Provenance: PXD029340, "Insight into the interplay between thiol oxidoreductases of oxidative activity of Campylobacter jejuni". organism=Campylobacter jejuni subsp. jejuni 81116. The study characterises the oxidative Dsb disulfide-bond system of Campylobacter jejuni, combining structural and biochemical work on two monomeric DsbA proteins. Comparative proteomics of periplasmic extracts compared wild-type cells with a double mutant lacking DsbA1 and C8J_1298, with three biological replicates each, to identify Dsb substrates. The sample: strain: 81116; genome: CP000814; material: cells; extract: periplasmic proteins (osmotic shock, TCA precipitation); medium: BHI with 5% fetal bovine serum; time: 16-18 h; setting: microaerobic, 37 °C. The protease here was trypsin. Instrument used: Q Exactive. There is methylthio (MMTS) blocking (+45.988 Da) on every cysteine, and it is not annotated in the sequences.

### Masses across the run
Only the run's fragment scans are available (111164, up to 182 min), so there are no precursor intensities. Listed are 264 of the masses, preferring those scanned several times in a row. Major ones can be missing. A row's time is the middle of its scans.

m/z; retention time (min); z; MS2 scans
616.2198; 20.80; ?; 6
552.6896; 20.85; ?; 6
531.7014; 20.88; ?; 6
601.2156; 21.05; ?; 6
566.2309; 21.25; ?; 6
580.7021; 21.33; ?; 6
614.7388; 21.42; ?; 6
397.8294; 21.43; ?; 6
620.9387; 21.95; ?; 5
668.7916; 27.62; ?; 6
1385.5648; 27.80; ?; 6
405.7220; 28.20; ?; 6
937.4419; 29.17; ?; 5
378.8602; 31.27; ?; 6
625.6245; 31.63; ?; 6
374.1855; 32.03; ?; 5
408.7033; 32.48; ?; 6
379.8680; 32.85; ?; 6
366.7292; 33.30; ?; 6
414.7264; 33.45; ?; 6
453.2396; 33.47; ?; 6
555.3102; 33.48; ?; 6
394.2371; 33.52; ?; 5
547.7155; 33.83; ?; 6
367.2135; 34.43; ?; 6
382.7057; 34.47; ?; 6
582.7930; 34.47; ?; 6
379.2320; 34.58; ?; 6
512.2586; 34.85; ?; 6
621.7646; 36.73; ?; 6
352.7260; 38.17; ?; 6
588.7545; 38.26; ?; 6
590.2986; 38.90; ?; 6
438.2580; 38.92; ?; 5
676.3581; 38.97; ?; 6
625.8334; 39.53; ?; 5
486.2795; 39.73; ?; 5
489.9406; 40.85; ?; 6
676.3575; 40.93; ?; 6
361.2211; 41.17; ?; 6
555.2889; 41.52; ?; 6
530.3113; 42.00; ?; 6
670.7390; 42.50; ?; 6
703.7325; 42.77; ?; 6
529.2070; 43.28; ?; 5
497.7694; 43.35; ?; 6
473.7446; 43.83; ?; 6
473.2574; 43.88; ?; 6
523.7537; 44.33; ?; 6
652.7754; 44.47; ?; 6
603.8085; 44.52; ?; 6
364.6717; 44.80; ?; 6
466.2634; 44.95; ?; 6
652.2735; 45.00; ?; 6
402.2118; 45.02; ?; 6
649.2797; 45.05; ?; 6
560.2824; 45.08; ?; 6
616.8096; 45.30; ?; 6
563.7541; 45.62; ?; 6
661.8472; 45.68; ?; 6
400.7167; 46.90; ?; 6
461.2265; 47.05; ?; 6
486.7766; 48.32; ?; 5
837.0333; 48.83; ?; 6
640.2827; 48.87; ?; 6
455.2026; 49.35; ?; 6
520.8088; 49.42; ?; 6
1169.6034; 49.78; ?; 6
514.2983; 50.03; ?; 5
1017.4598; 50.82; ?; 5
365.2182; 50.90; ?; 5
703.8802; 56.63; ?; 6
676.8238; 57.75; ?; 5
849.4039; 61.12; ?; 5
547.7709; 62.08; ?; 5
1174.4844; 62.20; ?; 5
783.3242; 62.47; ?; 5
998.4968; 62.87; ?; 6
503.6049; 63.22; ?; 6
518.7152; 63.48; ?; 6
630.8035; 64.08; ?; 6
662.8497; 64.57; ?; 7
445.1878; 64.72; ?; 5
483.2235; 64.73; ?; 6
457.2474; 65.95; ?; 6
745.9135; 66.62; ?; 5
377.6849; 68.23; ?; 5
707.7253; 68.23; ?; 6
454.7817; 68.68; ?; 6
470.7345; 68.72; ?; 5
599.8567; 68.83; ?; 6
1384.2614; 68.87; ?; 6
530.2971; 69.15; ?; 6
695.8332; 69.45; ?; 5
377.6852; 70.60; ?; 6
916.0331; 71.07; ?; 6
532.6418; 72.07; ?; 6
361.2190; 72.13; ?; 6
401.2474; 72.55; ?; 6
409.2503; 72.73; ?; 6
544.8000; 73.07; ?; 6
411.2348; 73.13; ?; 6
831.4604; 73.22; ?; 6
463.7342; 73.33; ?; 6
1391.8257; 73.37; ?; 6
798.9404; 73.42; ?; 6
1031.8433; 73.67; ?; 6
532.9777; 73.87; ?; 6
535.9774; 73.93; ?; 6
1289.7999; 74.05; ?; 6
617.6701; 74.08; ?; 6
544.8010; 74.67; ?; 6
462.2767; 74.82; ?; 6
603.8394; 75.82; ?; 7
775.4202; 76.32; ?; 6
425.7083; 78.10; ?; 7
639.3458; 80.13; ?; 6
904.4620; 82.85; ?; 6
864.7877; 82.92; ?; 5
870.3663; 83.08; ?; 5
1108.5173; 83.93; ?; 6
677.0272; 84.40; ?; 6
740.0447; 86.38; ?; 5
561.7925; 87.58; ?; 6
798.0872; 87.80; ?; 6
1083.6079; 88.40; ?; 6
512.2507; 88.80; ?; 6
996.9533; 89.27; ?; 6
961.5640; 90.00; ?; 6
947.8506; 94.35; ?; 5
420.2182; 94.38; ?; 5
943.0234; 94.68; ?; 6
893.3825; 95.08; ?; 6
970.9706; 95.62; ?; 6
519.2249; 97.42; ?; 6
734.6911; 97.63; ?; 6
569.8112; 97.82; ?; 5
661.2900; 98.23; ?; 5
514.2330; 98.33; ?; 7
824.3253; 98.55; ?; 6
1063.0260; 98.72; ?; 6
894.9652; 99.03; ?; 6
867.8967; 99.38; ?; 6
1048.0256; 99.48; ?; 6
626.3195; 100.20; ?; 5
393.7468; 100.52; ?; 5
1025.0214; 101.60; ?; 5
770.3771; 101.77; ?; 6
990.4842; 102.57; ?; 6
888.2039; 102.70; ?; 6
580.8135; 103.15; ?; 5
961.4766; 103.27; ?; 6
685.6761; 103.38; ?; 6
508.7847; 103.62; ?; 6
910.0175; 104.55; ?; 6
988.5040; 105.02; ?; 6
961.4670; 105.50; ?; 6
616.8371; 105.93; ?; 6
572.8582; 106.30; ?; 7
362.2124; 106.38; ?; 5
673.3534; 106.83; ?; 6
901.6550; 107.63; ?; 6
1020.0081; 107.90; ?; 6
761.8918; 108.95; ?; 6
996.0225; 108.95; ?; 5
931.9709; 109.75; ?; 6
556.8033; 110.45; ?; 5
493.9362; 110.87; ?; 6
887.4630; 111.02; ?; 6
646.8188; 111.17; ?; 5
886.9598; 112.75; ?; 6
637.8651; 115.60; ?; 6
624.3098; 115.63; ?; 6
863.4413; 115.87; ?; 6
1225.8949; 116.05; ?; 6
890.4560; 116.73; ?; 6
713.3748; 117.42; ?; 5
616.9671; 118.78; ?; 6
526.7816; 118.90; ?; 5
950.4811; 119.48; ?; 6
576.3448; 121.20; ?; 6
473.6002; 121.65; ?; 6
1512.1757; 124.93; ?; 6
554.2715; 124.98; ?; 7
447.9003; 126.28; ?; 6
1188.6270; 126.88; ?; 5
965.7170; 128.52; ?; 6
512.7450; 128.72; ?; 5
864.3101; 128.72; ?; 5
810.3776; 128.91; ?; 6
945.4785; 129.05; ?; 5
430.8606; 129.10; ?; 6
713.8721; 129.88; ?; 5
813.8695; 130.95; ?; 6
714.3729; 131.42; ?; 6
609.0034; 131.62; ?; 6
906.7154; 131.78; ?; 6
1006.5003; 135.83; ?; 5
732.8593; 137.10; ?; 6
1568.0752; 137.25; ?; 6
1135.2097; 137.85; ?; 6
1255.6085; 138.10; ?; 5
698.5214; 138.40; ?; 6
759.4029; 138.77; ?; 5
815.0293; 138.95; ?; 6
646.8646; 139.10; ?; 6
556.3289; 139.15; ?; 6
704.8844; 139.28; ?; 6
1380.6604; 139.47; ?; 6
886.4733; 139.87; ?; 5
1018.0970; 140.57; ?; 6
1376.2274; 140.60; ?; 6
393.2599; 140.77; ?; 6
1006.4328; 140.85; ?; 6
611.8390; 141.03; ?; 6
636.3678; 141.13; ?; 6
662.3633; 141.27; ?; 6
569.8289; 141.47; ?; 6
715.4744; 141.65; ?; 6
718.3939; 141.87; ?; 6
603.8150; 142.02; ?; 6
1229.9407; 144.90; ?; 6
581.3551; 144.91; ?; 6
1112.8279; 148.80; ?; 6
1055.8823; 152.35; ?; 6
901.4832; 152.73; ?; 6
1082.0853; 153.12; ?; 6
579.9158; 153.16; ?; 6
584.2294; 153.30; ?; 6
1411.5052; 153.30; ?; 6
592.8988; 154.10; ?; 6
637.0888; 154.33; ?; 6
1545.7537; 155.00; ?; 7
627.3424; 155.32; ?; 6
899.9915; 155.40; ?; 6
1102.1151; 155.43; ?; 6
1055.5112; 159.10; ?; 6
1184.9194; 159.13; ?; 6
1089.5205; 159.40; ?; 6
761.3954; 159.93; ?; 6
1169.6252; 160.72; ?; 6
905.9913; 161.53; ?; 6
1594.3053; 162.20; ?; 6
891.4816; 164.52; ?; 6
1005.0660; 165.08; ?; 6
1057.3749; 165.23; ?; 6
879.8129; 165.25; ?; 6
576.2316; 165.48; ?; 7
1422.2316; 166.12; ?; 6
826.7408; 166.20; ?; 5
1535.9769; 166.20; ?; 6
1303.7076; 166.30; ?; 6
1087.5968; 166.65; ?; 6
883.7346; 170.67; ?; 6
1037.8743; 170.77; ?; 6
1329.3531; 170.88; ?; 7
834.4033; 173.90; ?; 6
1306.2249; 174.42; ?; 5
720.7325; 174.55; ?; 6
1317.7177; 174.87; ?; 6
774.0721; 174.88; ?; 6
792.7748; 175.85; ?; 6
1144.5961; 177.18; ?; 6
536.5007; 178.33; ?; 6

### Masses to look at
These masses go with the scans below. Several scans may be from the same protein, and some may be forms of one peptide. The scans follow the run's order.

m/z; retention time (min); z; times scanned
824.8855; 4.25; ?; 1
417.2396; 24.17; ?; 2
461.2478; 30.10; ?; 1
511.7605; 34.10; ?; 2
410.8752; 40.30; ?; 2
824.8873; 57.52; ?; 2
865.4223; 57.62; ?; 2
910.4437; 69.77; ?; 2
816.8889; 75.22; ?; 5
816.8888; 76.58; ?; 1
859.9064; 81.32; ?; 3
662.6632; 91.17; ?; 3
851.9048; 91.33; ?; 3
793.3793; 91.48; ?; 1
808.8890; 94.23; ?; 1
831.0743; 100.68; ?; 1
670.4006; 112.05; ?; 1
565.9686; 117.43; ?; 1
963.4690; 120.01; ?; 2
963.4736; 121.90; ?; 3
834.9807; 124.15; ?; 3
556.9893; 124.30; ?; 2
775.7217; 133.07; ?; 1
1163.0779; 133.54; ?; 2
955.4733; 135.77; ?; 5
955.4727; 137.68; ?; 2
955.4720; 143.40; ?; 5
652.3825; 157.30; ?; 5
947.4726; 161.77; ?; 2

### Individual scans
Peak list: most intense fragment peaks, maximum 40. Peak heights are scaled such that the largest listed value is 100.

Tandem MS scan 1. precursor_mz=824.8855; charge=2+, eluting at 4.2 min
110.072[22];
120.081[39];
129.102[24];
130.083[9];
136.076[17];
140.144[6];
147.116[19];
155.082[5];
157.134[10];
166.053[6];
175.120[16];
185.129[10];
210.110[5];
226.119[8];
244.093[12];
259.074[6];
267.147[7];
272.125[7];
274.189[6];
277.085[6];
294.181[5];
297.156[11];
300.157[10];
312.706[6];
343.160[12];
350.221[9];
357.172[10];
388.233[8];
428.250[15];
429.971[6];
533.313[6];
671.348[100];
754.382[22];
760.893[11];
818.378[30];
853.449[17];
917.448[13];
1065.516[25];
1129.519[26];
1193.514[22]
Peaks accounted for:
- a_2, 157.134
- y_1, 175.120
- b_2, 185.129
- internal ADG, 244.093
- internal DGV, 272.125
- y_2, 274.189
- b_3, 300.157
- internal ENV, 343.160
- b_4, 357.172
- y_3, 388.233
- y_6, 671.348
- y_7-CH4SO, 754.382
- y_7, 818.378
- y_8-CH4SO, 853.449
- y_8, 917.448
- y_10, 1193.514
Suggested sequence: LADGVEM[Oxidation]VM[Oxidation]PGENVR
Probability: 99%
Source protein: Elongation factor Tu (tuf, A8FKQ5)

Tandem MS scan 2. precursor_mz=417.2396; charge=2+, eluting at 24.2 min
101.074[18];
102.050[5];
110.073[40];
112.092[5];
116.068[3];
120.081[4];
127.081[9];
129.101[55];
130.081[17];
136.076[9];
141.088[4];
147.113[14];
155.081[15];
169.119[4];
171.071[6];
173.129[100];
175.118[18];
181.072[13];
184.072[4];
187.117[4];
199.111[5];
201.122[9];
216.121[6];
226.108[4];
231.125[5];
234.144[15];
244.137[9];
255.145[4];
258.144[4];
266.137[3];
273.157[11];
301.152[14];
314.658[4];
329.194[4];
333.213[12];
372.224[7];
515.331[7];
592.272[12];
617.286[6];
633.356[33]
Peaks accounted for:
- y_1-H2O, 129.101
- y_1, 147.113
- a_2, 173.129
- b_2, 201.122
- y_2, 234.144
- b_3, 258.144
- internal VGSG, 301.152
- y_3, 333.213
- y_7, 633.356
Suggested sequence: TVGSGVVSK
Probability: 60%
Source protein: Elongation factor Tu (tuf, A8FKQ5), if the peptide is right

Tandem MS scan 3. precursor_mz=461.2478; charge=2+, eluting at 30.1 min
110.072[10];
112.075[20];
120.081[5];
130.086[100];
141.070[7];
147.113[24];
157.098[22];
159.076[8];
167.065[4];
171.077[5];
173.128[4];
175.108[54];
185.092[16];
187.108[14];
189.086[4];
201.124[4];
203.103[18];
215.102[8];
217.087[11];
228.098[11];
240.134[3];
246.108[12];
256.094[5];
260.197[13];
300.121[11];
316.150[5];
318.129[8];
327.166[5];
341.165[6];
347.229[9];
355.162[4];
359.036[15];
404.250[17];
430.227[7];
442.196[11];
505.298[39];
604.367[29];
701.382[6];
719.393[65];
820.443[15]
Peaks accounted for:
- y_1-NH3, 130.086
- y_1, 147.113
- internal TG, 159.076
- internal VT-CO, 173.128
- a_2, 175.108
- b_2-H2O, 185.092
- internal DV-CO, 187.108
- internal VT, 201.124
- b_2, 203.103
- internal DV, 215.102
- internal TGS-H2O, 228.098
- internal TGS, 246.108
- y_2, 260.197
- b_3-H2O, 300.121
- internal TDV, 316.150
- b_3, 318.129
- y_3, 347.229
- y_4, 404.250
- y_5, 505.298
- y_6, 604.367
- y_7-H2O, 701.382
- y_7, 719.393
- y_8, 820.443
Suggested sequence: TTDVTGSIK
Probability: 99%
Source protein: Elongation factor Tu (tuf, A8FKQ5)

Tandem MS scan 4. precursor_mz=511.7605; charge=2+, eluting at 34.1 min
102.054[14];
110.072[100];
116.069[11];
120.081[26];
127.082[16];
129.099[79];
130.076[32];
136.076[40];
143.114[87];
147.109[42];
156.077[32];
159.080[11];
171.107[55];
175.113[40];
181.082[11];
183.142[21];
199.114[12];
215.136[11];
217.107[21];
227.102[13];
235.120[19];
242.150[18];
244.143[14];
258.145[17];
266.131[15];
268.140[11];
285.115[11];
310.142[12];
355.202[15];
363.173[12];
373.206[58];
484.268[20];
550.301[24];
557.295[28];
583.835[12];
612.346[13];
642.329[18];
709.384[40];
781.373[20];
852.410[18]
Peaks accounted for:
- immonium E, 102.054
- immonium Y, 136.076
- b_3, 242.150
- y_2-H2O, 258.145
- y_3-H2O, 355.202
- y_3, 373.206
- y_7, 781.373
- y_8, 852.410
Suggested sequence: GLAASSYPEK
Probability: 70%
Source protein: Ribosome-binding ATPase YchF (ychF, A0A5T0PXK4), if the peptide is right

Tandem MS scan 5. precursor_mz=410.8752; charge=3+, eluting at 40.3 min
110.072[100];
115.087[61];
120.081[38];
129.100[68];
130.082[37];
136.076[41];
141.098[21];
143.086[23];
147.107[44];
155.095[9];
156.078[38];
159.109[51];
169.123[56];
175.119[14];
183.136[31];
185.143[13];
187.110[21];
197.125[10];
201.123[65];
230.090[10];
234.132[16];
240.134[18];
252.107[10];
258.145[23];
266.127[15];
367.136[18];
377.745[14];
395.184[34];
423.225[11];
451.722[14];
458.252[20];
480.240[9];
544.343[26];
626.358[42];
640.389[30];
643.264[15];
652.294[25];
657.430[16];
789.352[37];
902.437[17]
Peaks accounted for:
- immonium H, 110.072
- a_2, 115.087
- immonium F, 120.081
- y_2-H2O, 258.145
- internal HND, 367.136
- y_6²⁺, 395.184
- y_3, 423.225
- y_7²⁺, 451.722
- y_5, 652.294
- y_6, 789.352
- y_7, 902.437
Suggested sequence: AASVIHNDFEK
Probability: 90%
Source protein: Ribosome-binding ATPase YchF (ychF, A0A5T0PXK4)

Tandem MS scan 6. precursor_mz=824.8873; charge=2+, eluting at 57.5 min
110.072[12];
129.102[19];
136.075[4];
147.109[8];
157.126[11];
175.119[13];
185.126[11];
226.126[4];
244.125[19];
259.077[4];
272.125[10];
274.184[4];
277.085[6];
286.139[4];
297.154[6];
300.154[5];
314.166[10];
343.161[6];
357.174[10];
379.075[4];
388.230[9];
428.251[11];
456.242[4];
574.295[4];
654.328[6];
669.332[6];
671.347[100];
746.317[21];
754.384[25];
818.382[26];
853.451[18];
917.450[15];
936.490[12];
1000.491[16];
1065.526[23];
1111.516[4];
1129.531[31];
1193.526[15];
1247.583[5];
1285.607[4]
Same precursor as scan 1, but 53 min later. Shared peaks include scan 1's b_4, y_1, y_2, y_3, y_6, y_7, y_8 and y_10.
Peaks accounted for:
- y_1, 175.119
- b_2, 185.126
- internal DGV, 272.125
- y_2, 274.184
- internal EM[Oxidation], 277.085
- internal GVE, 286.139
- b_3, 300.154
- internal ENV, 343.161
- b_4, 357.174
- y_3, 388.230
- a_5, 428.251
- b_5, 456.242
- y_5, 574.295
- y_6-NH3, 654.328
- y_6, 671.347
- y_7-CH4SO, 754.384
- y_7, 818.382
- y_8-CH4SO, 853.451
- y_8, 917.450
- y_9-CH4SO, 1000.491
- y_10-CH4SO, 1129.531
- y_10, 1193.526
Suggested sequence: LADGVEM[Oxidation]VM[Oxidation]PGENVR
Probability: 99%
Source protein: Elongation factor Tu (tuf, A8FKQ5)

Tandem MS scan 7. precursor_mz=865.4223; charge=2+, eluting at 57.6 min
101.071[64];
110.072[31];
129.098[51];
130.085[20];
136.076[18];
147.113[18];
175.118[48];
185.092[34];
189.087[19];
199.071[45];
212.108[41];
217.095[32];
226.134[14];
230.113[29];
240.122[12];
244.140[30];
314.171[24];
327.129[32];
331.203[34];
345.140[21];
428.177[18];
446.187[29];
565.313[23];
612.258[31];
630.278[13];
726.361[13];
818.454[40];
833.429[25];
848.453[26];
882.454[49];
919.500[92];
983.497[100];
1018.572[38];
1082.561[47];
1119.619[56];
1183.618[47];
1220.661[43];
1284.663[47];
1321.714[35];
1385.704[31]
Peaks accounted for:
- immonium Q, 101.071
- y_1-NH3, 130.085
- y_1, 147.113
- a_2, 189.087
- b_2-H2O, 199.071
- b_3-H2O, 327.129
- b_3, 345.140
- b_4-H2O, 428.177
- b_4, 446.187
- b_6-H2O, 630.278
- y_5, 726.361
- y_7-CH4SO, 818.454
- prec-CH4SO²⁺, 833.429
- y_7, 882.454
- y_8-CH4SO, 919.500
- y_8, 983.497
- y_9-CH4SO, 1018.572
- y_9, 1082.561
- y_10-CH4SO, 1119.619
- y_10, 1183.618
- y_11-CH4SO, 1220.661
- y_11, 1284.663
- y_12-CH4SO, 1321.714
- y_12, 1385.704
Suggested sequence: DTQTTTVTGVEM[Oxidation]FRK
Probability: 99%
Source protein: Elongation factor Tu (tuf, A8FKQ5)

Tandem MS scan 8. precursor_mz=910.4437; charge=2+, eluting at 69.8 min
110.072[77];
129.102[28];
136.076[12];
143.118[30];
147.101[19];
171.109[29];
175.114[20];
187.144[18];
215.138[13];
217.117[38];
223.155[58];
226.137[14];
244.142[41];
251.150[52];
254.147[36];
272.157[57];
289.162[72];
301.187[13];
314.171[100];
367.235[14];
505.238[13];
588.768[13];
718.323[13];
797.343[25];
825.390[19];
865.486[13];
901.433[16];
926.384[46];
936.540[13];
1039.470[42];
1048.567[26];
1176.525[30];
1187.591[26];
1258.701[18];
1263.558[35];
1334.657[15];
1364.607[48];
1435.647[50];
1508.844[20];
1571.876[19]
Peaks accounted for:
- immonium H, 110.072
- immonium Y, 136.076
- a_2, 143.118
- internal IT-CO, 187.144
- internal IT, 215.138
- internal HI-CO, 223.155
- internal HI, 251.150
- b_3-H2O, 254.147
- b_3, 272.157
- y_2, 289.162
- b_4-H2O, 367.235
- y_4, 505.238
- y_9²⁺, 588.768
- y_12²⁺, 718.323
- y_6, 797.343
- y_14²⁺, 825.390
- prec-H2O²⁺, 901.433
- y_7, 926.384
- y_8, 1039.470
- y_9, 1176.525
- y_10, 1263.558
- y_11, 1364.607
- y_12, 1435.647
Suggested sequence: GITIATSHIEYETDNR
Probability: 99%
Source protein: Elongation factor Tu (tuf, A8FKQ5)

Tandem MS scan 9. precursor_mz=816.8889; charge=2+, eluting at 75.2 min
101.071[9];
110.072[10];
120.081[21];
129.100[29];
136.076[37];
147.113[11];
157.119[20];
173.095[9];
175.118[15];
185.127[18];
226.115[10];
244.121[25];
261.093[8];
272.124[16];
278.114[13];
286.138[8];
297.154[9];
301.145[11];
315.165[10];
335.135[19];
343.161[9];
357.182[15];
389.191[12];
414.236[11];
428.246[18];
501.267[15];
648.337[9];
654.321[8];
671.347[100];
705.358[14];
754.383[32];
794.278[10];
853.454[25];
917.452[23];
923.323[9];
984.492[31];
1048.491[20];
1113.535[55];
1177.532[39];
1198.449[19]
Against scan 1, this peptide measures about 15.99 Da lighter. Recurring here: that scan's b_2, b_4, y_1, y_6 and y_8. Shifted by that mass: scan 1's y_10 to 1177.532.
Peaks accounted for:
- y_1, 175.118
- b_2, 185.127
- internal DGV, 272.124
- internal GVE, 286.138
- internal ENV, 343.161
- b_4, 357.182
- y_6-NH3, 654.321
- y_6, 671.347
- y_7-CH4SO, 754.383
- y_8-CH4SO, 853.454
- y_8, 917.452
- y_9-CH4SO, 984.492
- y_9, 1048.491
- y_10-CH4SO, 1113.535
- y_10, 1177.532
Suggested sequence: LADGVEMVM[Oxidation]PGENVR
Probability: 98%
Source protein: Elongation factor Tu (tuf, A8FKQ5)

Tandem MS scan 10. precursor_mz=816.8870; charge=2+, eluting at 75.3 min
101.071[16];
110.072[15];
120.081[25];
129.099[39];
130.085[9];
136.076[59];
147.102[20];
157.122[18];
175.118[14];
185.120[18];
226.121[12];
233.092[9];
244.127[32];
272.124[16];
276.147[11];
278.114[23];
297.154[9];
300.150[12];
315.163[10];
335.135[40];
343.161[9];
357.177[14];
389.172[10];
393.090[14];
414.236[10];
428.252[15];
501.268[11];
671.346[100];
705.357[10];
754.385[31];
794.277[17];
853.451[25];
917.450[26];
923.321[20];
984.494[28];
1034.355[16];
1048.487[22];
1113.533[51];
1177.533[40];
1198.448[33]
The same precursor as scan 9 and at about the same time. Shared peaks include that scan's b_4, y_1, y_6, y_8, y_9 and y_10.
Peaks accounted for:
- y_1, 175.118
- internal DGV, 272.124
- internal ENV, 343.161
- b_4, 357.177
- y_6, 671.346
- y_7-CH4SO, 754.385
- y_8-CH4SO, 853.451
- y_8, 917.450
- y_9-CH4SO, 984.494
- y_9, 1048.487
- y_10-CH4SO, 1113.533
- y_10, 1177.533
Suggested sequence: LADGVEMVM[Oxidation]PGENVR
Probability: 98%
Source protein: Elongation factor Tu (tuf, A8FKQ5)

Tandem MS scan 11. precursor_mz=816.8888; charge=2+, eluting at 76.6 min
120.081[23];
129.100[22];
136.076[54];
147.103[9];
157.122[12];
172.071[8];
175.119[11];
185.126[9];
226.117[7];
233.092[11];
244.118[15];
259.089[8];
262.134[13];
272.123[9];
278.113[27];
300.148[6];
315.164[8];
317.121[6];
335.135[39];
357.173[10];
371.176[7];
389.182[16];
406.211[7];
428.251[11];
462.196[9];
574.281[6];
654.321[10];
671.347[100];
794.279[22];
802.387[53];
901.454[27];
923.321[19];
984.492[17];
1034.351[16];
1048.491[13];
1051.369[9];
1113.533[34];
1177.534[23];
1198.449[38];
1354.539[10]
Same precursor as scan 9. A modification may sit on another residue here, which would move the fragments between the two sites. Shared peaks include that scan's b_2, b_4, y_1, y_6, y_9 and y_10.
Peaks accounted for:
- y_1, 175.119
- b_2, 185.126
- internal DGV, 272.123
- b_4, 357.173
- y_6-NH3, 654.321
- y_6, 671.347
- y_7, 802.387
- y_8, 901.454
- y_9-CH4SO, 984.492
- y_9, 1048.491
- y_10-CH4SO, 1113.533
- y_10, 1177.534
Suggested sequence: LADGVEM[Oxidation]VMPGENVR
Probability: 99%
Source protein: Elongation factor Tu (tuf, A8FKQ5)

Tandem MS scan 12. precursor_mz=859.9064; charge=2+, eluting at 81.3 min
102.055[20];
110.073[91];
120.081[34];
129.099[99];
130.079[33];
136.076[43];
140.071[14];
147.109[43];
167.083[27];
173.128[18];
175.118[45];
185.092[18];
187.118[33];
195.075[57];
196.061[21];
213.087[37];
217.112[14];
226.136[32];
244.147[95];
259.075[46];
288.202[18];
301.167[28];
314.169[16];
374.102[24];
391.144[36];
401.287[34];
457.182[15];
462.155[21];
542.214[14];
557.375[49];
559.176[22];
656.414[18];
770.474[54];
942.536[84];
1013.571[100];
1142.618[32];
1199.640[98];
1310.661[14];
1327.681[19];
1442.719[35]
Peaks accounted for:
- a_1, 102.055
- y_1, 175.118
- b_2-CH4SO, 213.087
- b_2-H2O, 259.075
- y_2, 288.202
- b_3-H2O, 374.102
- y_3, 401.287
- y_5, 557.375
- b_5-H2O, 559.176
- y_7, 770.474
- y_9, 942.536
- y_10, 1013.571
- y_11, 1142.618
- y_12, 1199.640
- y_13-NH3, 1310.661
- y_13, 1327.681
- y_14, 1442.719
Suggested sequence: EM[Oxidation]DQGEAGDNVGVLLR
Probability: 99%
Source protein: Elongation factor Tu (tuf, A8FKQ5)

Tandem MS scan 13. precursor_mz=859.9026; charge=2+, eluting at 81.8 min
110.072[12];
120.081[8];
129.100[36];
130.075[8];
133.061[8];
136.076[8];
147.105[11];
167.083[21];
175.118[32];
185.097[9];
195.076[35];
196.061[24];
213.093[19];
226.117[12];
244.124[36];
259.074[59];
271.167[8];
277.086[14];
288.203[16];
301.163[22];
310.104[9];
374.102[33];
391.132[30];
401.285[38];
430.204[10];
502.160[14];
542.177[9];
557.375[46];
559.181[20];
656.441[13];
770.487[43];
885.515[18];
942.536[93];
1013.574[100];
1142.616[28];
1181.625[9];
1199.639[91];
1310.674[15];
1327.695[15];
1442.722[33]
The same precursor as scan 12. The peaks in common include that scan's y_5, y_7, y_9, y_10, y_11, y_12, y_13 and y_14.
Peaks accounted for:
- y_1, 175.118
- b_2-H2O, 259.074
- b_2, 277.086
- y_2, 288.203
- b_3-H2O, 374.102
- y_3, 401.285
- b_4-H2O, 502.160
- y_5, 557.375
- b_5-H2O, 559.181
- y_6, 656.441
- y_7, 770.487
- y_8, 885.515
- y_9, 942.536
- y_10, 1013.574
- y_11, 1142.616
- y_12-H2O, 1181.625
- y_12, 1199.639
- y_13-NH3, 1310.674
- y_13, 1327.695
- y_14, 1442.722
Suggested sequence: EM[Oxidation]DQGEAGDNVGVLLR
Probability: 99%
Source protein: Elongation factor Tu (tuf, A8FKQ5)

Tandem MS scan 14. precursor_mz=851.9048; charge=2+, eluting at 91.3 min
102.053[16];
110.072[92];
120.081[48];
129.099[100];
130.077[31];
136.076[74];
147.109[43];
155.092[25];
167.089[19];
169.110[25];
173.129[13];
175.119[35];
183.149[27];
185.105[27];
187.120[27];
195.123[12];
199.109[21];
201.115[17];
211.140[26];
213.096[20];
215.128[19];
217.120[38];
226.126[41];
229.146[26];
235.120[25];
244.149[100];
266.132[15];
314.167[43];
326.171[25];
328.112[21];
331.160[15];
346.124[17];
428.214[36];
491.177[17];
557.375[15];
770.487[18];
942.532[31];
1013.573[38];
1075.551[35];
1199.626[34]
Compared with scan 13, this peptide measures about 16.00 Da lighter. Shared peaks include scan 13's y_1, y_5, y_7, y_9, y_10 and y_12.
Peaks accounted for:
- a_1, 102.053
- y_1, 175.119
- y_5, 557.375
- y_7, 770.487
- y_9, 942.532
- y_10, 1013.573
- y_12, 1199.626
Suggested sequence: EMDQGEAGDNVGVLLR
Probability: 90%
Source protein: Elongation factor Tu (tuf, A8FKQ5)

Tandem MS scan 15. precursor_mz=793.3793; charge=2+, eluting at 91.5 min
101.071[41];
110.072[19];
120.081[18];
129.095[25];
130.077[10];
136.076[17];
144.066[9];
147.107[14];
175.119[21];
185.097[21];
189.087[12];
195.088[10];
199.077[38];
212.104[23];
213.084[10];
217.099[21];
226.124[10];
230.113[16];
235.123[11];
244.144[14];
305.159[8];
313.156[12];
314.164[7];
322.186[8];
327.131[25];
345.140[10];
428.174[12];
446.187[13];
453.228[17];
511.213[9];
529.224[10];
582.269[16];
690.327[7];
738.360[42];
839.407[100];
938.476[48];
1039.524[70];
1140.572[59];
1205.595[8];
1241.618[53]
Relative to scan 7, the neutral mass is about 144.09 Da lighter. Recurring here: that scan's b_3 and b_4. Shifted by that mass: that scan's y_5 to 582.269 (y_4 here), y_7 to 738.360 (y_6 here), y_8 to 839.407 (y_7 here), y_9 to 938.476 (y_8 here), y_10 to 1039.524 (y_9 here).
Peaks accounted for:
- immonium Q, 101.071
- immonium F, 120.081
- y_1, 175.119
- a_2, 189.087
- internal TQ-H2O, 212.104
- internal TQ, 230.113
- y_2-NH3, 305.159
- y_2, 322.186
- b_3-H2O, 327.131
- b_3, 345.140
- b_4-H2O, 428.174
- b_4, 446.187
- y_3, 453.228
- b_5-H2O, 529.224
- y_4, 582.269
- y_6, 738.360
- y_7, 839.407
- y_8, 938.476
- y_9, 1039.524
- y_10, 1140.572
- y_11, 1241.618
Suggested sequence: DTQTTTVTGVEMFR
Probability: 99%
Source protein: Elongation factor Tu (tuf, A8FKQ5)

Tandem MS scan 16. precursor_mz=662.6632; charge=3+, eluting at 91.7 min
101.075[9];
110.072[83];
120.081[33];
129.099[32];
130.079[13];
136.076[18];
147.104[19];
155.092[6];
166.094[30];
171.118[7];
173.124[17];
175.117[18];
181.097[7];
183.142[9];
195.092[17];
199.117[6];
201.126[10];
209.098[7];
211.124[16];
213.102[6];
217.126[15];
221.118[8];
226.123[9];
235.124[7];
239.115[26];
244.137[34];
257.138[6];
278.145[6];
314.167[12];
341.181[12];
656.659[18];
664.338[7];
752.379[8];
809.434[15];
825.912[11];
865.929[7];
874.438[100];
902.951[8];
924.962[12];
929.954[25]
Peaks accounted for:
- immonium H, 110.072
- immonium F, 120.081
- immonium Y, 136.076
- y_1, 175.117
- b_2, 239.115
- prec-H2O³⁺, 656.659
- y_11²⁺, 752.379
- y_6, 809.434
- y_12²⁺, 825.912
- y_13-NH3²⁺, 865.929
- y_13²⁺, 874.438
- y_14²⁺, 924.962
Suggested sequence: HTPFFNNYRPQFYVR
Probability: 90%
Source protein: Elongation factor Tu (tuf, A8FKQ5)

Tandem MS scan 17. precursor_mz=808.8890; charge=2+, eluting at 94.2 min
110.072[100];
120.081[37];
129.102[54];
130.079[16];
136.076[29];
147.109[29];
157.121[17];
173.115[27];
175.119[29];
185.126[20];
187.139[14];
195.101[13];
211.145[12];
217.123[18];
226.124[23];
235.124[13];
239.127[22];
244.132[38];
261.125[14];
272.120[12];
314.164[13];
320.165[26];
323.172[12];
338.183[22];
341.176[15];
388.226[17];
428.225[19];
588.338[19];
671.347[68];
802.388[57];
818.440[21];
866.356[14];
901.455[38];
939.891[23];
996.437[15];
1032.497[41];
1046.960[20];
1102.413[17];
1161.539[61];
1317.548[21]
Against scan 10, this peptide measures about 16.00 Da lighter. Shared peaks include scan 10's y_1 and y_6. Moved by the same mass: that scan's y_8 to 901.455, y_9 to 1032.497, y_10 to 1161.539.
Peaks accounted for:
- y_1, 175.119
- b_2, 185.126
- y_3, 388.226
- y_6, 671.347
- y_7, 802.388
- y_8, 901.455
- y_9, 1032.497
- y_10, 1161.539
Suggested sequence: LADGVEMVMPGENVR
Probability: 99%
Source protein: Elongation factor Tu (tuf, A8FKQ5)

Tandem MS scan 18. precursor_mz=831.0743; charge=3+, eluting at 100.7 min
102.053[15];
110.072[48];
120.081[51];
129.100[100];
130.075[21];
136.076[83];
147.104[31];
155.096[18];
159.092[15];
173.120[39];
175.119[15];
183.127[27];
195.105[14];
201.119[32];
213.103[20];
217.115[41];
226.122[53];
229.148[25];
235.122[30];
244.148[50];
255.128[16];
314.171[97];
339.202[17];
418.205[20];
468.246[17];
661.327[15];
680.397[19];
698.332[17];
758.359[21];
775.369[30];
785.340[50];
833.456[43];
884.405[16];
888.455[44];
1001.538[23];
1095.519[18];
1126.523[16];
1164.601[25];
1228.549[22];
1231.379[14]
Peaks accounted for:
- immonium H, 110.072
- immonium F, 120.081
- immonium Y, 136.076
- y_1, 175.119
- y_4, 418.205
- y_6, 661.327
- y_7, 775.369
- y_8, 888.455
- y_9, 1001.538
- y_19²⁺, 1095.519
- y_10, 1164.601
- b_11, 1228.549
Suggested sequence: SITPHTDFEAEVYILNKDEGGR
Probability: 90%
Source protein: Elongation factor Tu (tuf, A8FKQ5)

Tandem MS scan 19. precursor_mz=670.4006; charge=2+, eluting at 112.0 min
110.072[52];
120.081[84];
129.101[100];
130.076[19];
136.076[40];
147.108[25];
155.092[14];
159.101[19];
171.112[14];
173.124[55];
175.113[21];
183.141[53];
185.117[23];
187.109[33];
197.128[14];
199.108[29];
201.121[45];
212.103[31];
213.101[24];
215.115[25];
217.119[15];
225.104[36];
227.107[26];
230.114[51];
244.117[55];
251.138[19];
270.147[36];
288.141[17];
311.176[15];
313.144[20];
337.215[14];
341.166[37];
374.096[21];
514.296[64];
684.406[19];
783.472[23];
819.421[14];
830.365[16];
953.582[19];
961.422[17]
Peaks accounted for:
- y_1-H2O, 129.101
- y_2-NH3, 187.109
- b_2, 201.121
- b_3-H2O, 270.147
- y_5, 514.296
- y_7, 684.406
- y_8, 783.472
- y_10, 953.582
Suggested sequence: SLSVGIVGLPNVGK
Probability: 90%
Source protein: Ribosome-binding ATPase YchF (ychF, A0A5T0PXK4)

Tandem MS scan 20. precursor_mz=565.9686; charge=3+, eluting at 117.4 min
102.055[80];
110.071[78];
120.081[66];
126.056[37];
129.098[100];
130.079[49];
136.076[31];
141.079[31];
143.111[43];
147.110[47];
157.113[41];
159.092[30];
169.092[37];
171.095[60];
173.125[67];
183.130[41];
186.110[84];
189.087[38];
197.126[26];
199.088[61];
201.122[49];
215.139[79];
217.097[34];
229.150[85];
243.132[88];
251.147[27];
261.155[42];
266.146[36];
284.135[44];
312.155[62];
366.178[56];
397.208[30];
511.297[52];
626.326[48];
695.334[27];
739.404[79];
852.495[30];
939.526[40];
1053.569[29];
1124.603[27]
Peaks accounted for:
- a_1, 102.055
- immonium H, 110.071
- a_2, 189.087
- y_2, 261.155
- b_3-H2O, 312.155
- internal LDH, 366.178
- y_4, 511.297
- y_5, 626.326
- y_6, 739.404
- y_7, 852.495
- y_8, 939.526
- y_9, 1053.569
- y_10, 1124.603
Suggested sequence: ESLELANSLLDHLNK
Probability: 99%
Source protein: Ribosome-binding ATPase YchF (ychF, A0A5T0PXK4)

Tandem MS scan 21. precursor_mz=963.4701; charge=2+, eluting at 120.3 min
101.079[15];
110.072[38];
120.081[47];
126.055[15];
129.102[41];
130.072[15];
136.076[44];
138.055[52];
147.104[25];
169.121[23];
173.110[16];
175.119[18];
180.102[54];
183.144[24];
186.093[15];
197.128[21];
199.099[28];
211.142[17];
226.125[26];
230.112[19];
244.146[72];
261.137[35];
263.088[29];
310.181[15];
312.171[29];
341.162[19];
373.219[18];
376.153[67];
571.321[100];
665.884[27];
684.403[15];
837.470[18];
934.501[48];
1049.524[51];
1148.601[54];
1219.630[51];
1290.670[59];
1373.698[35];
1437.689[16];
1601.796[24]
Peaks accounted for:
- immonium Y, 136.076
- y_1, 175.119
- b_2-CH4SO, 197.128
- internal IP, 211.142
- y_3, 373.219
- b_3, 376.153
- y_5, 571.321
- y_6, 684.403
- y_8, 934.501
- y_9, 1049.524
- y_10, 1148.601
- y_11, 1219.630
- y_12, 1290.670
- y_13-CH4SO, 1373.698
Suggested sequence: IM[Oxidation]DLM[Oxidation]AAVDSYIPTPTR
Probability: 99%
Source protein: Elongation factor Tu (tuf, A8FKQ5)

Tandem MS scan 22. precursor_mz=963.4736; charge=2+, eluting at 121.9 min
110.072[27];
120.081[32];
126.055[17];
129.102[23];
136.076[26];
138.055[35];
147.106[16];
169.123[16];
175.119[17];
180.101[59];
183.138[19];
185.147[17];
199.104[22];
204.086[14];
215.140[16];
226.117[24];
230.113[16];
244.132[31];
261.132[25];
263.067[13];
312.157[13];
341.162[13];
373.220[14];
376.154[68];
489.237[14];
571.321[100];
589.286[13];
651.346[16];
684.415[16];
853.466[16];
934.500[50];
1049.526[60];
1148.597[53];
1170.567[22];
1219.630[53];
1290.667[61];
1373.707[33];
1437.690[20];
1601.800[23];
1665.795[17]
Same precursor as scan 21, but 2 min later. Shared peaks include that scan's y_1, y_3, y_5, y_8, y_9, y_10, y_11 and y_12.
Peaks accounted for:
- immonium Y, 136.076
- y_1, 175.119
- internal M[Oxidation]D, 263.067
- b_3-CH4SO, 312.157
- y_3, 373.220
- b_3, 376.154
- b_4, 489.237
- y_5, 571.321
- y_8, 934.500
- y_9, 1049.526
- y_10, 1148.597
- y_11, 1219.630
- y_12, 1290.667
- y_13-CH4SO, 1373.707
- y_13, 1437.690
Suggested sequence: IM[Oxidation]DLM[Oxidation]AAVDSYIPTPTR
Probability: 99%
Source protein: Elongation factor Tu (tuf, A8FKQ5)

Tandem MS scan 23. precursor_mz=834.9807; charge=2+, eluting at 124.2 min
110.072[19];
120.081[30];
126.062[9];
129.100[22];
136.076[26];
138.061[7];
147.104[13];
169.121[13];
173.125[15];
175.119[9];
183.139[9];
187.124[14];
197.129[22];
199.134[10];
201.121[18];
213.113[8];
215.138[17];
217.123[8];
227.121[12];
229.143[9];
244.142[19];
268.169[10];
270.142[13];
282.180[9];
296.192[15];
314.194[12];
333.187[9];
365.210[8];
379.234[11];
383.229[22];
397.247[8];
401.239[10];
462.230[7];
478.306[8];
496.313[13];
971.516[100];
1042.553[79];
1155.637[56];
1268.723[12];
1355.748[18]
Peaks accounted for:
- y_1, 175.119
- b_2-H2O, 197.129
- internal TV, 201.121
- b_2, 215.138
- internal IAP, 282.180
- y_3, 333.187
- b_4-H2O, 383.229
- b_4, 401.239
- y_4, 462.230
- b_5-H2O, 496.313
- y_9, 971.516
- y_10, 1042.553
- y_11, 1155.637
- y_12, 1268.723
- y_13, 1355.748
Suggested sequence: ITVSLIAPVALEEGTR
Probability: 99%
Source protein: Elongation factor Tu (tuf, A8FKQ5)

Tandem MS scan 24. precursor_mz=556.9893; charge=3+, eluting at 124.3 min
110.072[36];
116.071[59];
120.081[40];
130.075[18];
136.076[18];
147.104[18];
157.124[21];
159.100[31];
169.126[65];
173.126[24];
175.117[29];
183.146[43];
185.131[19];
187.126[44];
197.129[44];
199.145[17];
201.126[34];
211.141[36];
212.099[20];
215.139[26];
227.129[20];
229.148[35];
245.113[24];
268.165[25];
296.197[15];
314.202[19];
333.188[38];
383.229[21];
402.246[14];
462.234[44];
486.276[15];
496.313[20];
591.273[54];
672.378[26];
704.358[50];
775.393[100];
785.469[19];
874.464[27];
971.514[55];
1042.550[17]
Same neutral mass as scan 23, in a different charge state and at about the same time. Shared peaks include that scan's b_2, y_1, y_3, y_4, y_9 and y_10.
Peaks accounted for:
- y_2-NH3²⁺, 130.075
- y_1, 175.117
- b_2-H2O, 197.129
- b_2, 215.139
- internal APV, 268.165
- b_3-H2O, 296.197
- y_3, 333.188
- b_4-H2O, 383.229
- y_4, 462.234
- b_5-H2O, 496.313
- y_5, 591.273
- y_6, 704.358
- y_7, 775.393
- y_8, 874.464
- y_9, 971.514
- y_10, 1042.550
Suggested sequence: ITVSLIAPVALEEGTR
Probability: 99%
Source protein: Elongation factor Tu (tuf, A8FKQ5)

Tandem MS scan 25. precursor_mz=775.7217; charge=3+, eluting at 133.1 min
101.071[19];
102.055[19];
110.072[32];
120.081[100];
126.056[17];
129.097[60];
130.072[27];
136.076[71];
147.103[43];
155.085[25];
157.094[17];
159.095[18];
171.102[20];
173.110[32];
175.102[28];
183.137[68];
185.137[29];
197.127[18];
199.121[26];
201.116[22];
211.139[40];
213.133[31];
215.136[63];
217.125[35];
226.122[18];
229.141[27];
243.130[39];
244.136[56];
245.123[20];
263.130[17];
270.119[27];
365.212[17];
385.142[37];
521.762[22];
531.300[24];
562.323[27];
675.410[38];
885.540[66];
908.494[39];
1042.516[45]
Peaks accounted for:
- a_1, 102.055
- immonium F, 120.081
- immonium Y, 136.076
- a_2, 215.136
- y_5-H2O²⁺, 229.141
- b_2, 243.130
- y_6, 562.323
- y_7, 675.410
- y_9, 885.540
Suggested sequence: ELLSSYDFPGDDTPIISGSALK
Probability: 60%
Source protein: Elongation factor Tu (tuf, A8FKQ5), if the peptide is right

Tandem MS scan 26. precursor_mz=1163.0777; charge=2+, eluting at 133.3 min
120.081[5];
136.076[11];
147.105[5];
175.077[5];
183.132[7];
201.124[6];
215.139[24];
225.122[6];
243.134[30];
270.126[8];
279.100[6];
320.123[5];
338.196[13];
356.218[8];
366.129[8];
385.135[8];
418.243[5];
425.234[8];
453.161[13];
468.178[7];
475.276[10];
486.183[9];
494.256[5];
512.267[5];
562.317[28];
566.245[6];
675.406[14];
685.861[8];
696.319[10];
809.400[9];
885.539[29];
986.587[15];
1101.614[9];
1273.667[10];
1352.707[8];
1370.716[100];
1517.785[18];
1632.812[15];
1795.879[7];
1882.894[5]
Peaks accounted for:
- immonium F, 120.081
- immonium Y, 136.076
- internal LS, 201.124
- a_2, 215.139
- b_2-H2O, 225.122
- b_2, 243.134
- internal YD, 279.100
- b_3, 356.218
- internal SYD, 366.129
- internal PGDD, 385.135
- internal SSYD, 453.161
- internal PGDDT, 486.183
- b_5-H2O, 512.267
- y_6, 562.317
- y_7, 675.406
- y_14²⁺, 685.861
- y_9, 885.539
- y_10, 986.587
- y_11, 1101.614
- y_13, 1273.667
- y_14-H2O, 1352.707
- y_14, 1370.716
- y_15, 1517.785
- y_16, 1632.812
- y_17, 1795.879
- y_18, 1882.894
Suggested sequence: ELLSSYDFPGDDTPIISGSALK
Probability: 99%
Source protein: Elongation factor Tu (tuf, A8FKQ5)

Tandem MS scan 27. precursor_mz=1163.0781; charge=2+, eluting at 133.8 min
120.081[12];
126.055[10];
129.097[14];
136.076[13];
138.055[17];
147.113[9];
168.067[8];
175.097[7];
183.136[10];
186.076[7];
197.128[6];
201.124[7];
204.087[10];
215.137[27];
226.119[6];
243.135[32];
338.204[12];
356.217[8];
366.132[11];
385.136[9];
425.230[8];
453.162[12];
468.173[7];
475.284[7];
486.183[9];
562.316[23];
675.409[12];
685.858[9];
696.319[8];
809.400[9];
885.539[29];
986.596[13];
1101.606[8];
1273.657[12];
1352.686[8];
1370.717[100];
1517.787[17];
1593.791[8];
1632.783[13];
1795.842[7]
Same precursor as scan 26. Shared peaks include that scan's y_10, y_11, y_13, y_14, y_14²⁺, y_15, y_16 and y_17.
Peaks accounted for:
- immonium F, 120.081
- immonium Y, 136.076
- y_1, 147.113
- internal LS, 201.124
- a_2, 215.137
- b_2, 243.135
- b_3-H2O, 338.204
- b_3, 356.217
- internal SYD, 366.132
- internal PGDD, 385.136
- internal SSYD, 453.162
- y_5, 475.284
- internal PGDDT, 486.183
- y_6, 562.316
- y_7, 675.409
- y_14²⁺, 685.858
- y_9, 885.539
- y_10, 986.596
- y_11, 1101.606
- y_13, 1273.657
- y_14-H2O, 1352.686
- y_14, 1370.717
- y_15, 1517.787
- y_16, 1632.783
- y_17, 1795.842
Suggested sequence: ELLSSYDFPGDDTPIISGSALK
Probability: 99%
Source protein: Elongation factor Tu (tuf, A8FKQ5)

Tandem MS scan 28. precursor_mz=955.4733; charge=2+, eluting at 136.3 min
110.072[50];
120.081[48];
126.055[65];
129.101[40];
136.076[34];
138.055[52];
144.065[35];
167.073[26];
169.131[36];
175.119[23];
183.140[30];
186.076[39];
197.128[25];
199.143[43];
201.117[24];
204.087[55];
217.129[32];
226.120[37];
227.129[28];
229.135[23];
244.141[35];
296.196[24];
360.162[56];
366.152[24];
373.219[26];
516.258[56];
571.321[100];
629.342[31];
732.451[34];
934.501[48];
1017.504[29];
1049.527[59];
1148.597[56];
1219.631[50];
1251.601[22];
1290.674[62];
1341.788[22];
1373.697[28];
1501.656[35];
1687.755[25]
Relative to scan 21, this peptide measures about 15.99 Da lighter. Shared peaks include scan 21's y_1, y_3, y_5, y_8, y_9, y_10, y_11 and y_12. Moved by the same mass: that scan's b_3 to 360.162.
Peaks accounted for:
- immonium Y, 136.076
- y_1, 175.119
- b_3, 360.162
- y_3, 373.219
- y_9-H2O²⁺, 516.258
- y_5, 571.321
- y_8, 934.501
- y_9, 1049.527
- y_10, 1148.597
- y_11, 1219.631
- y_12, 1290.674
Suggested sequence: IMDLM[Oxidation]AAVDSYIPTPTR
Probability: 99%
Source protein: Elongation factor Tu (tuf, A8FKQ5)

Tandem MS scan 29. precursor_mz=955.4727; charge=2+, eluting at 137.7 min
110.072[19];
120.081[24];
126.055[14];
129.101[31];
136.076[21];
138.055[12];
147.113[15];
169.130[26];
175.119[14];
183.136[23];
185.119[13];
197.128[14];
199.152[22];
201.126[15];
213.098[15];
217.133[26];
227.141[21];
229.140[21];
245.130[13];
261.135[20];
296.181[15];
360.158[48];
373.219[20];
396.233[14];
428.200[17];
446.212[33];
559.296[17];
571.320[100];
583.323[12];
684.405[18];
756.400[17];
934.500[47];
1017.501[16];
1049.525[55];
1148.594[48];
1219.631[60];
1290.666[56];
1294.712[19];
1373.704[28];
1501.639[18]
Same precursor as scan 28. Shared peaks include that scan's y_1, y_3, y_5, y_8, y_9, y_10, y_11 and y_12.
Peaks accounted for:
- immonium Y, 136.076
- y_1, 175.119
- b_2, 245.130
- b_3, 360.158
- y_3, 373.219
- y_5, 571.320
- y_6, 684.405
- y_8, 934.500
- y_9, 1049.525
- y_10, 1148.594
- y_11, 1219.631
- y_12, 1290.666
- y_13-CH4SO, 1373.704
Suggested sequence: IMDLM[Oxidation]AAVDSYIPTPTR
Probability: 99%
Source protein: Elongation factor Tu (tuf, A8FKQ5)

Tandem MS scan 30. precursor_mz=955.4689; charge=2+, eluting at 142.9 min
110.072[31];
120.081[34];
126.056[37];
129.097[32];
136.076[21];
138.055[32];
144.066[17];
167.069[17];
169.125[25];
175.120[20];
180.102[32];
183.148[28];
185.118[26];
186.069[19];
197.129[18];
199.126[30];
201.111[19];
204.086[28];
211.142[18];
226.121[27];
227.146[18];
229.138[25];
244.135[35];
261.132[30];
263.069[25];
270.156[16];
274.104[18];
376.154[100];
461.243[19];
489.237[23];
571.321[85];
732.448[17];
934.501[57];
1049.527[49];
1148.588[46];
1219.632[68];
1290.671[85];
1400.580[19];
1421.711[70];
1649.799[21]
Same precursor as scan 29, but 5 min later. A modification may sit on another residue here, which would move the fragments between the two sites. The peaks in common include scan 29's y_1, y_5, y_8, y_9, y_10, y_11 and y_12.
Peaks accounted for:
- immonium Y, 136.076
- y_1, 175.120
- b_2-CH4SO, 197.129
- internal M[Oxidation]D, 263.069
- b_3, 376.154
- a_4, 461.243
- b_4, 489.237
- y_5, 571.321
- y_8, 934.501
- y_9, 1049.527
- y_10, 1148.588
- y_11, 1219.632
- y_12, 1290.671
- y_13, 1421.711
Suggested sequence: IM[Oxidation]DLMAAVDSYIPTPTR
Probability: 99%
Source protein: Elongation factor Tu (tuf, A8FKQ5)

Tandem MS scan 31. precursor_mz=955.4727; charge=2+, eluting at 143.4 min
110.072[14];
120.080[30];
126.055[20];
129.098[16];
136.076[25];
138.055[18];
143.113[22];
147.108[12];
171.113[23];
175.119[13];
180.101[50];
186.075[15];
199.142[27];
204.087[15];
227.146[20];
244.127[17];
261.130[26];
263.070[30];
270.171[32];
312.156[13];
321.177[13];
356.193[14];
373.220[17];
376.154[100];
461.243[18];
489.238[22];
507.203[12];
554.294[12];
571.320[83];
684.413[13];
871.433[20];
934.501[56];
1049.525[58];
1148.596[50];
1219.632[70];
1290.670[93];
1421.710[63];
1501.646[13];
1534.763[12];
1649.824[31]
The same precursor as scan 29, but 6 min later. A modification may sit on another residue here, which would move the fragments between the two sites. The peaks in common include that scan's y_1, y_3, y_5, y_8, y_9, y_10, y_11 and y_12.
Peaks accounted for:
- immonium Y, 136.076
- internal AV, 171.113
- y_1, 175.119
- b_2, 261.130
- internal M[Oxidation]D, 263.070
- b_3-CH4SO, 312.156
- y_3-NH3, 356.193
- y_3, 373.220
- b_3, 376.154
- a_4, 461.243
- b_4, 489.238
- y_5-NH3, 554.294
- y_5, 571.320
- y_8, 934.501
- y_9, 1049.525
- y_10, 1148.596
- y_11, 1219.632
- y_12, 1290.670
- y_13, 1421.710
- y_15, 1649.824
Suggested sequence: IM[Oxidation]DLMAAVDSYIPTPTR
Probability: 99%
Source protein: Elongation factor Tu (tuf, A8FKQ5)

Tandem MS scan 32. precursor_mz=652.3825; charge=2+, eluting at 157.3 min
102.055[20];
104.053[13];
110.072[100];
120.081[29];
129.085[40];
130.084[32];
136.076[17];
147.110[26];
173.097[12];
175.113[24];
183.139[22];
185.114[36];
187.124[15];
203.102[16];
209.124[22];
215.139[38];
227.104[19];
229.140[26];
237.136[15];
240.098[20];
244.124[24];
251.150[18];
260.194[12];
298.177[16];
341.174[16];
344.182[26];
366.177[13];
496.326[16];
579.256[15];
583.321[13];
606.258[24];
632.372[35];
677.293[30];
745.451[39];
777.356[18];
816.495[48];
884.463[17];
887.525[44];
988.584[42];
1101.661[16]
Peaks accounted for:
- b_2, 203.102
- b_3-H2O, 298.177
- y_6, 632.372
- y_7, 745.451
- y_8, 816.495
- y_9, 887.525
- y_10, 988.584
- y_11, 1101.661
Suggested sequence: TTLTAAISAVLSR
Probability: 99%
Source protein: Elongation factor Tu (tuf, A8FKQ5)

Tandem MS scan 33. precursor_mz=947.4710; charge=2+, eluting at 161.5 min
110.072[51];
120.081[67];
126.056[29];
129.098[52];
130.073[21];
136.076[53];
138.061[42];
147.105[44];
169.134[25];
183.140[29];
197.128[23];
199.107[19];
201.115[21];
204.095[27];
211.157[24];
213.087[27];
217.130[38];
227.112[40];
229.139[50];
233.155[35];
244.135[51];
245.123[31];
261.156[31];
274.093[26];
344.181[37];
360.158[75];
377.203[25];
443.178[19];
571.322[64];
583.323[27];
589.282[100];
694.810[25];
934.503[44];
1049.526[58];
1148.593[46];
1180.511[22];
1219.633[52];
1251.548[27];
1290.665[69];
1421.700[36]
Against scan 30, the neutral mass is about 16.00 Da lighter. Shared peaks include scan 30's y_5, y_8, y_9, y_10, y_11, y_12 and y_13. Moved by the same mass: that scan's b_3 to 360.158.
Peaks accounted for:
- immonium Y, 136.076
- b_3, 360.158
- y_5, 571.322
- y_8, 934.503
- y_9, 1049.526
- y_10, 1148.593
- y_11, 1219.633
- y_12, 1290.665
- y_13, 1421.700
Suggested sequence: IMDLMAAVDSYIPTPTR
Probability: 99%
Source protein: Elongation factor Tu (tuf, A8FKQ5)

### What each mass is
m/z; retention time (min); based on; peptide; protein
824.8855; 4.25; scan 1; LADGVEM[Oxidation]VM[Oxidation]PGENVR; tuf
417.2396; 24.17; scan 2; TVGSGVVSK (uncertain); tuf, if the peptide is right
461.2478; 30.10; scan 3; TTDVTGSIK; tuf
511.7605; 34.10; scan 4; GLAASSYPEK (uncertain); ychF, if the peptide is right
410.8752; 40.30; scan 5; AASVIHNDFEK; ychF
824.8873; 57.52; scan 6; LADGVEM[Oxidation]VM[Oxidation]PGENVR; tuf
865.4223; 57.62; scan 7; DTQTTTVTGVEM[Oxidation]FRK; tuf
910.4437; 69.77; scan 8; GITIATSHIEYETDNR; tuf
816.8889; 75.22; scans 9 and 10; LADGVEMVM[Oxidation]PGENVR; tuf
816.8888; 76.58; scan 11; LADGVEM[Oxidation]VMPGENVR; tuf
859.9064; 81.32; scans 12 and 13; EM[Oxidation]DQGEAGDNVGVLLR; tuf
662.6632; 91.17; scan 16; HTPFFNNYRPQFYVR; tuf
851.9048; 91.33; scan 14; EMDQGEAGDNVGVLLR; tuf
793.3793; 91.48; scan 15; DTQTTTVTGVEMFR; tuf
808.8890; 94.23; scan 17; LADGVEMVMPGENVR; tuf
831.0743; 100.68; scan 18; SITPHTDFEAEVYILNKDEGGR; tuf
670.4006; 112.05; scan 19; SLSVGIVGLPNVGK; ychF
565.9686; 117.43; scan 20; ESLELANSLLDHLNK; ychF
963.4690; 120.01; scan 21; IM[Oxidation]DLM[Oxidation]AAVDSYIPTPTR; tuf
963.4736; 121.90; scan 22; IM[Oxidation]DLM[Oxidation]AAVDSYIPTPTR; tuf
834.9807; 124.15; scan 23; ITVSLIAPVALEEGTR; tuf
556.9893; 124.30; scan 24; ITVSLIAPVALEEGTR; tuf
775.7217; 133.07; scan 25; ELLSSYDFPGDDTPIISGSALK (uncertain); tuf, if the peptide is right
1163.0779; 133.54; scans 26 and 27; ELLSSYDFPGDDTPIISGSALK; tuf
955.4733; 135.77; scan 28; IMDLM[Oxidation]AAVDSYIPTPTR; tuf
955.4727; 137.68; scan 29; IMDLM[Oxidation]AAVDSYIPTPTR; tuf
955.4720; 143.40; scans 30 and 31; IM[Oxidation]DLMAAVDSYIPTPTR; tuf
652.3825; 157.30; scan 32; TTLTAAISAVLSR; tuf
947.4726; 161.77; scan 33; IMDLMAAVDSYIPTPTR; tuf

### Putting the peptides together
- Scans 1, 3, 6, 7, 8, 9, 10, 11, 12, 13, 14, 15, 16, 17, 18, 21, 22, 23, 24, 26, 27, 28, 29, 30, 31, 32 and 33: 12 peptides of Elongation factor Tu (tuf, A8FKQ5). These scans cover residues 26-38, 60-75, 156-177, 194-210, 255-285 and 303-379 of its 399 residues. Scans 2 and 25 may belong here too.
- Scans 5, 19 and 20: 3 peptides of Ribosome-binding ATPase YchF (ychF, A0A5T0PXK4). These scans cover residues 2-15, 161-175 and 308-318 of its 367 residues. Scan 4 may belong here too.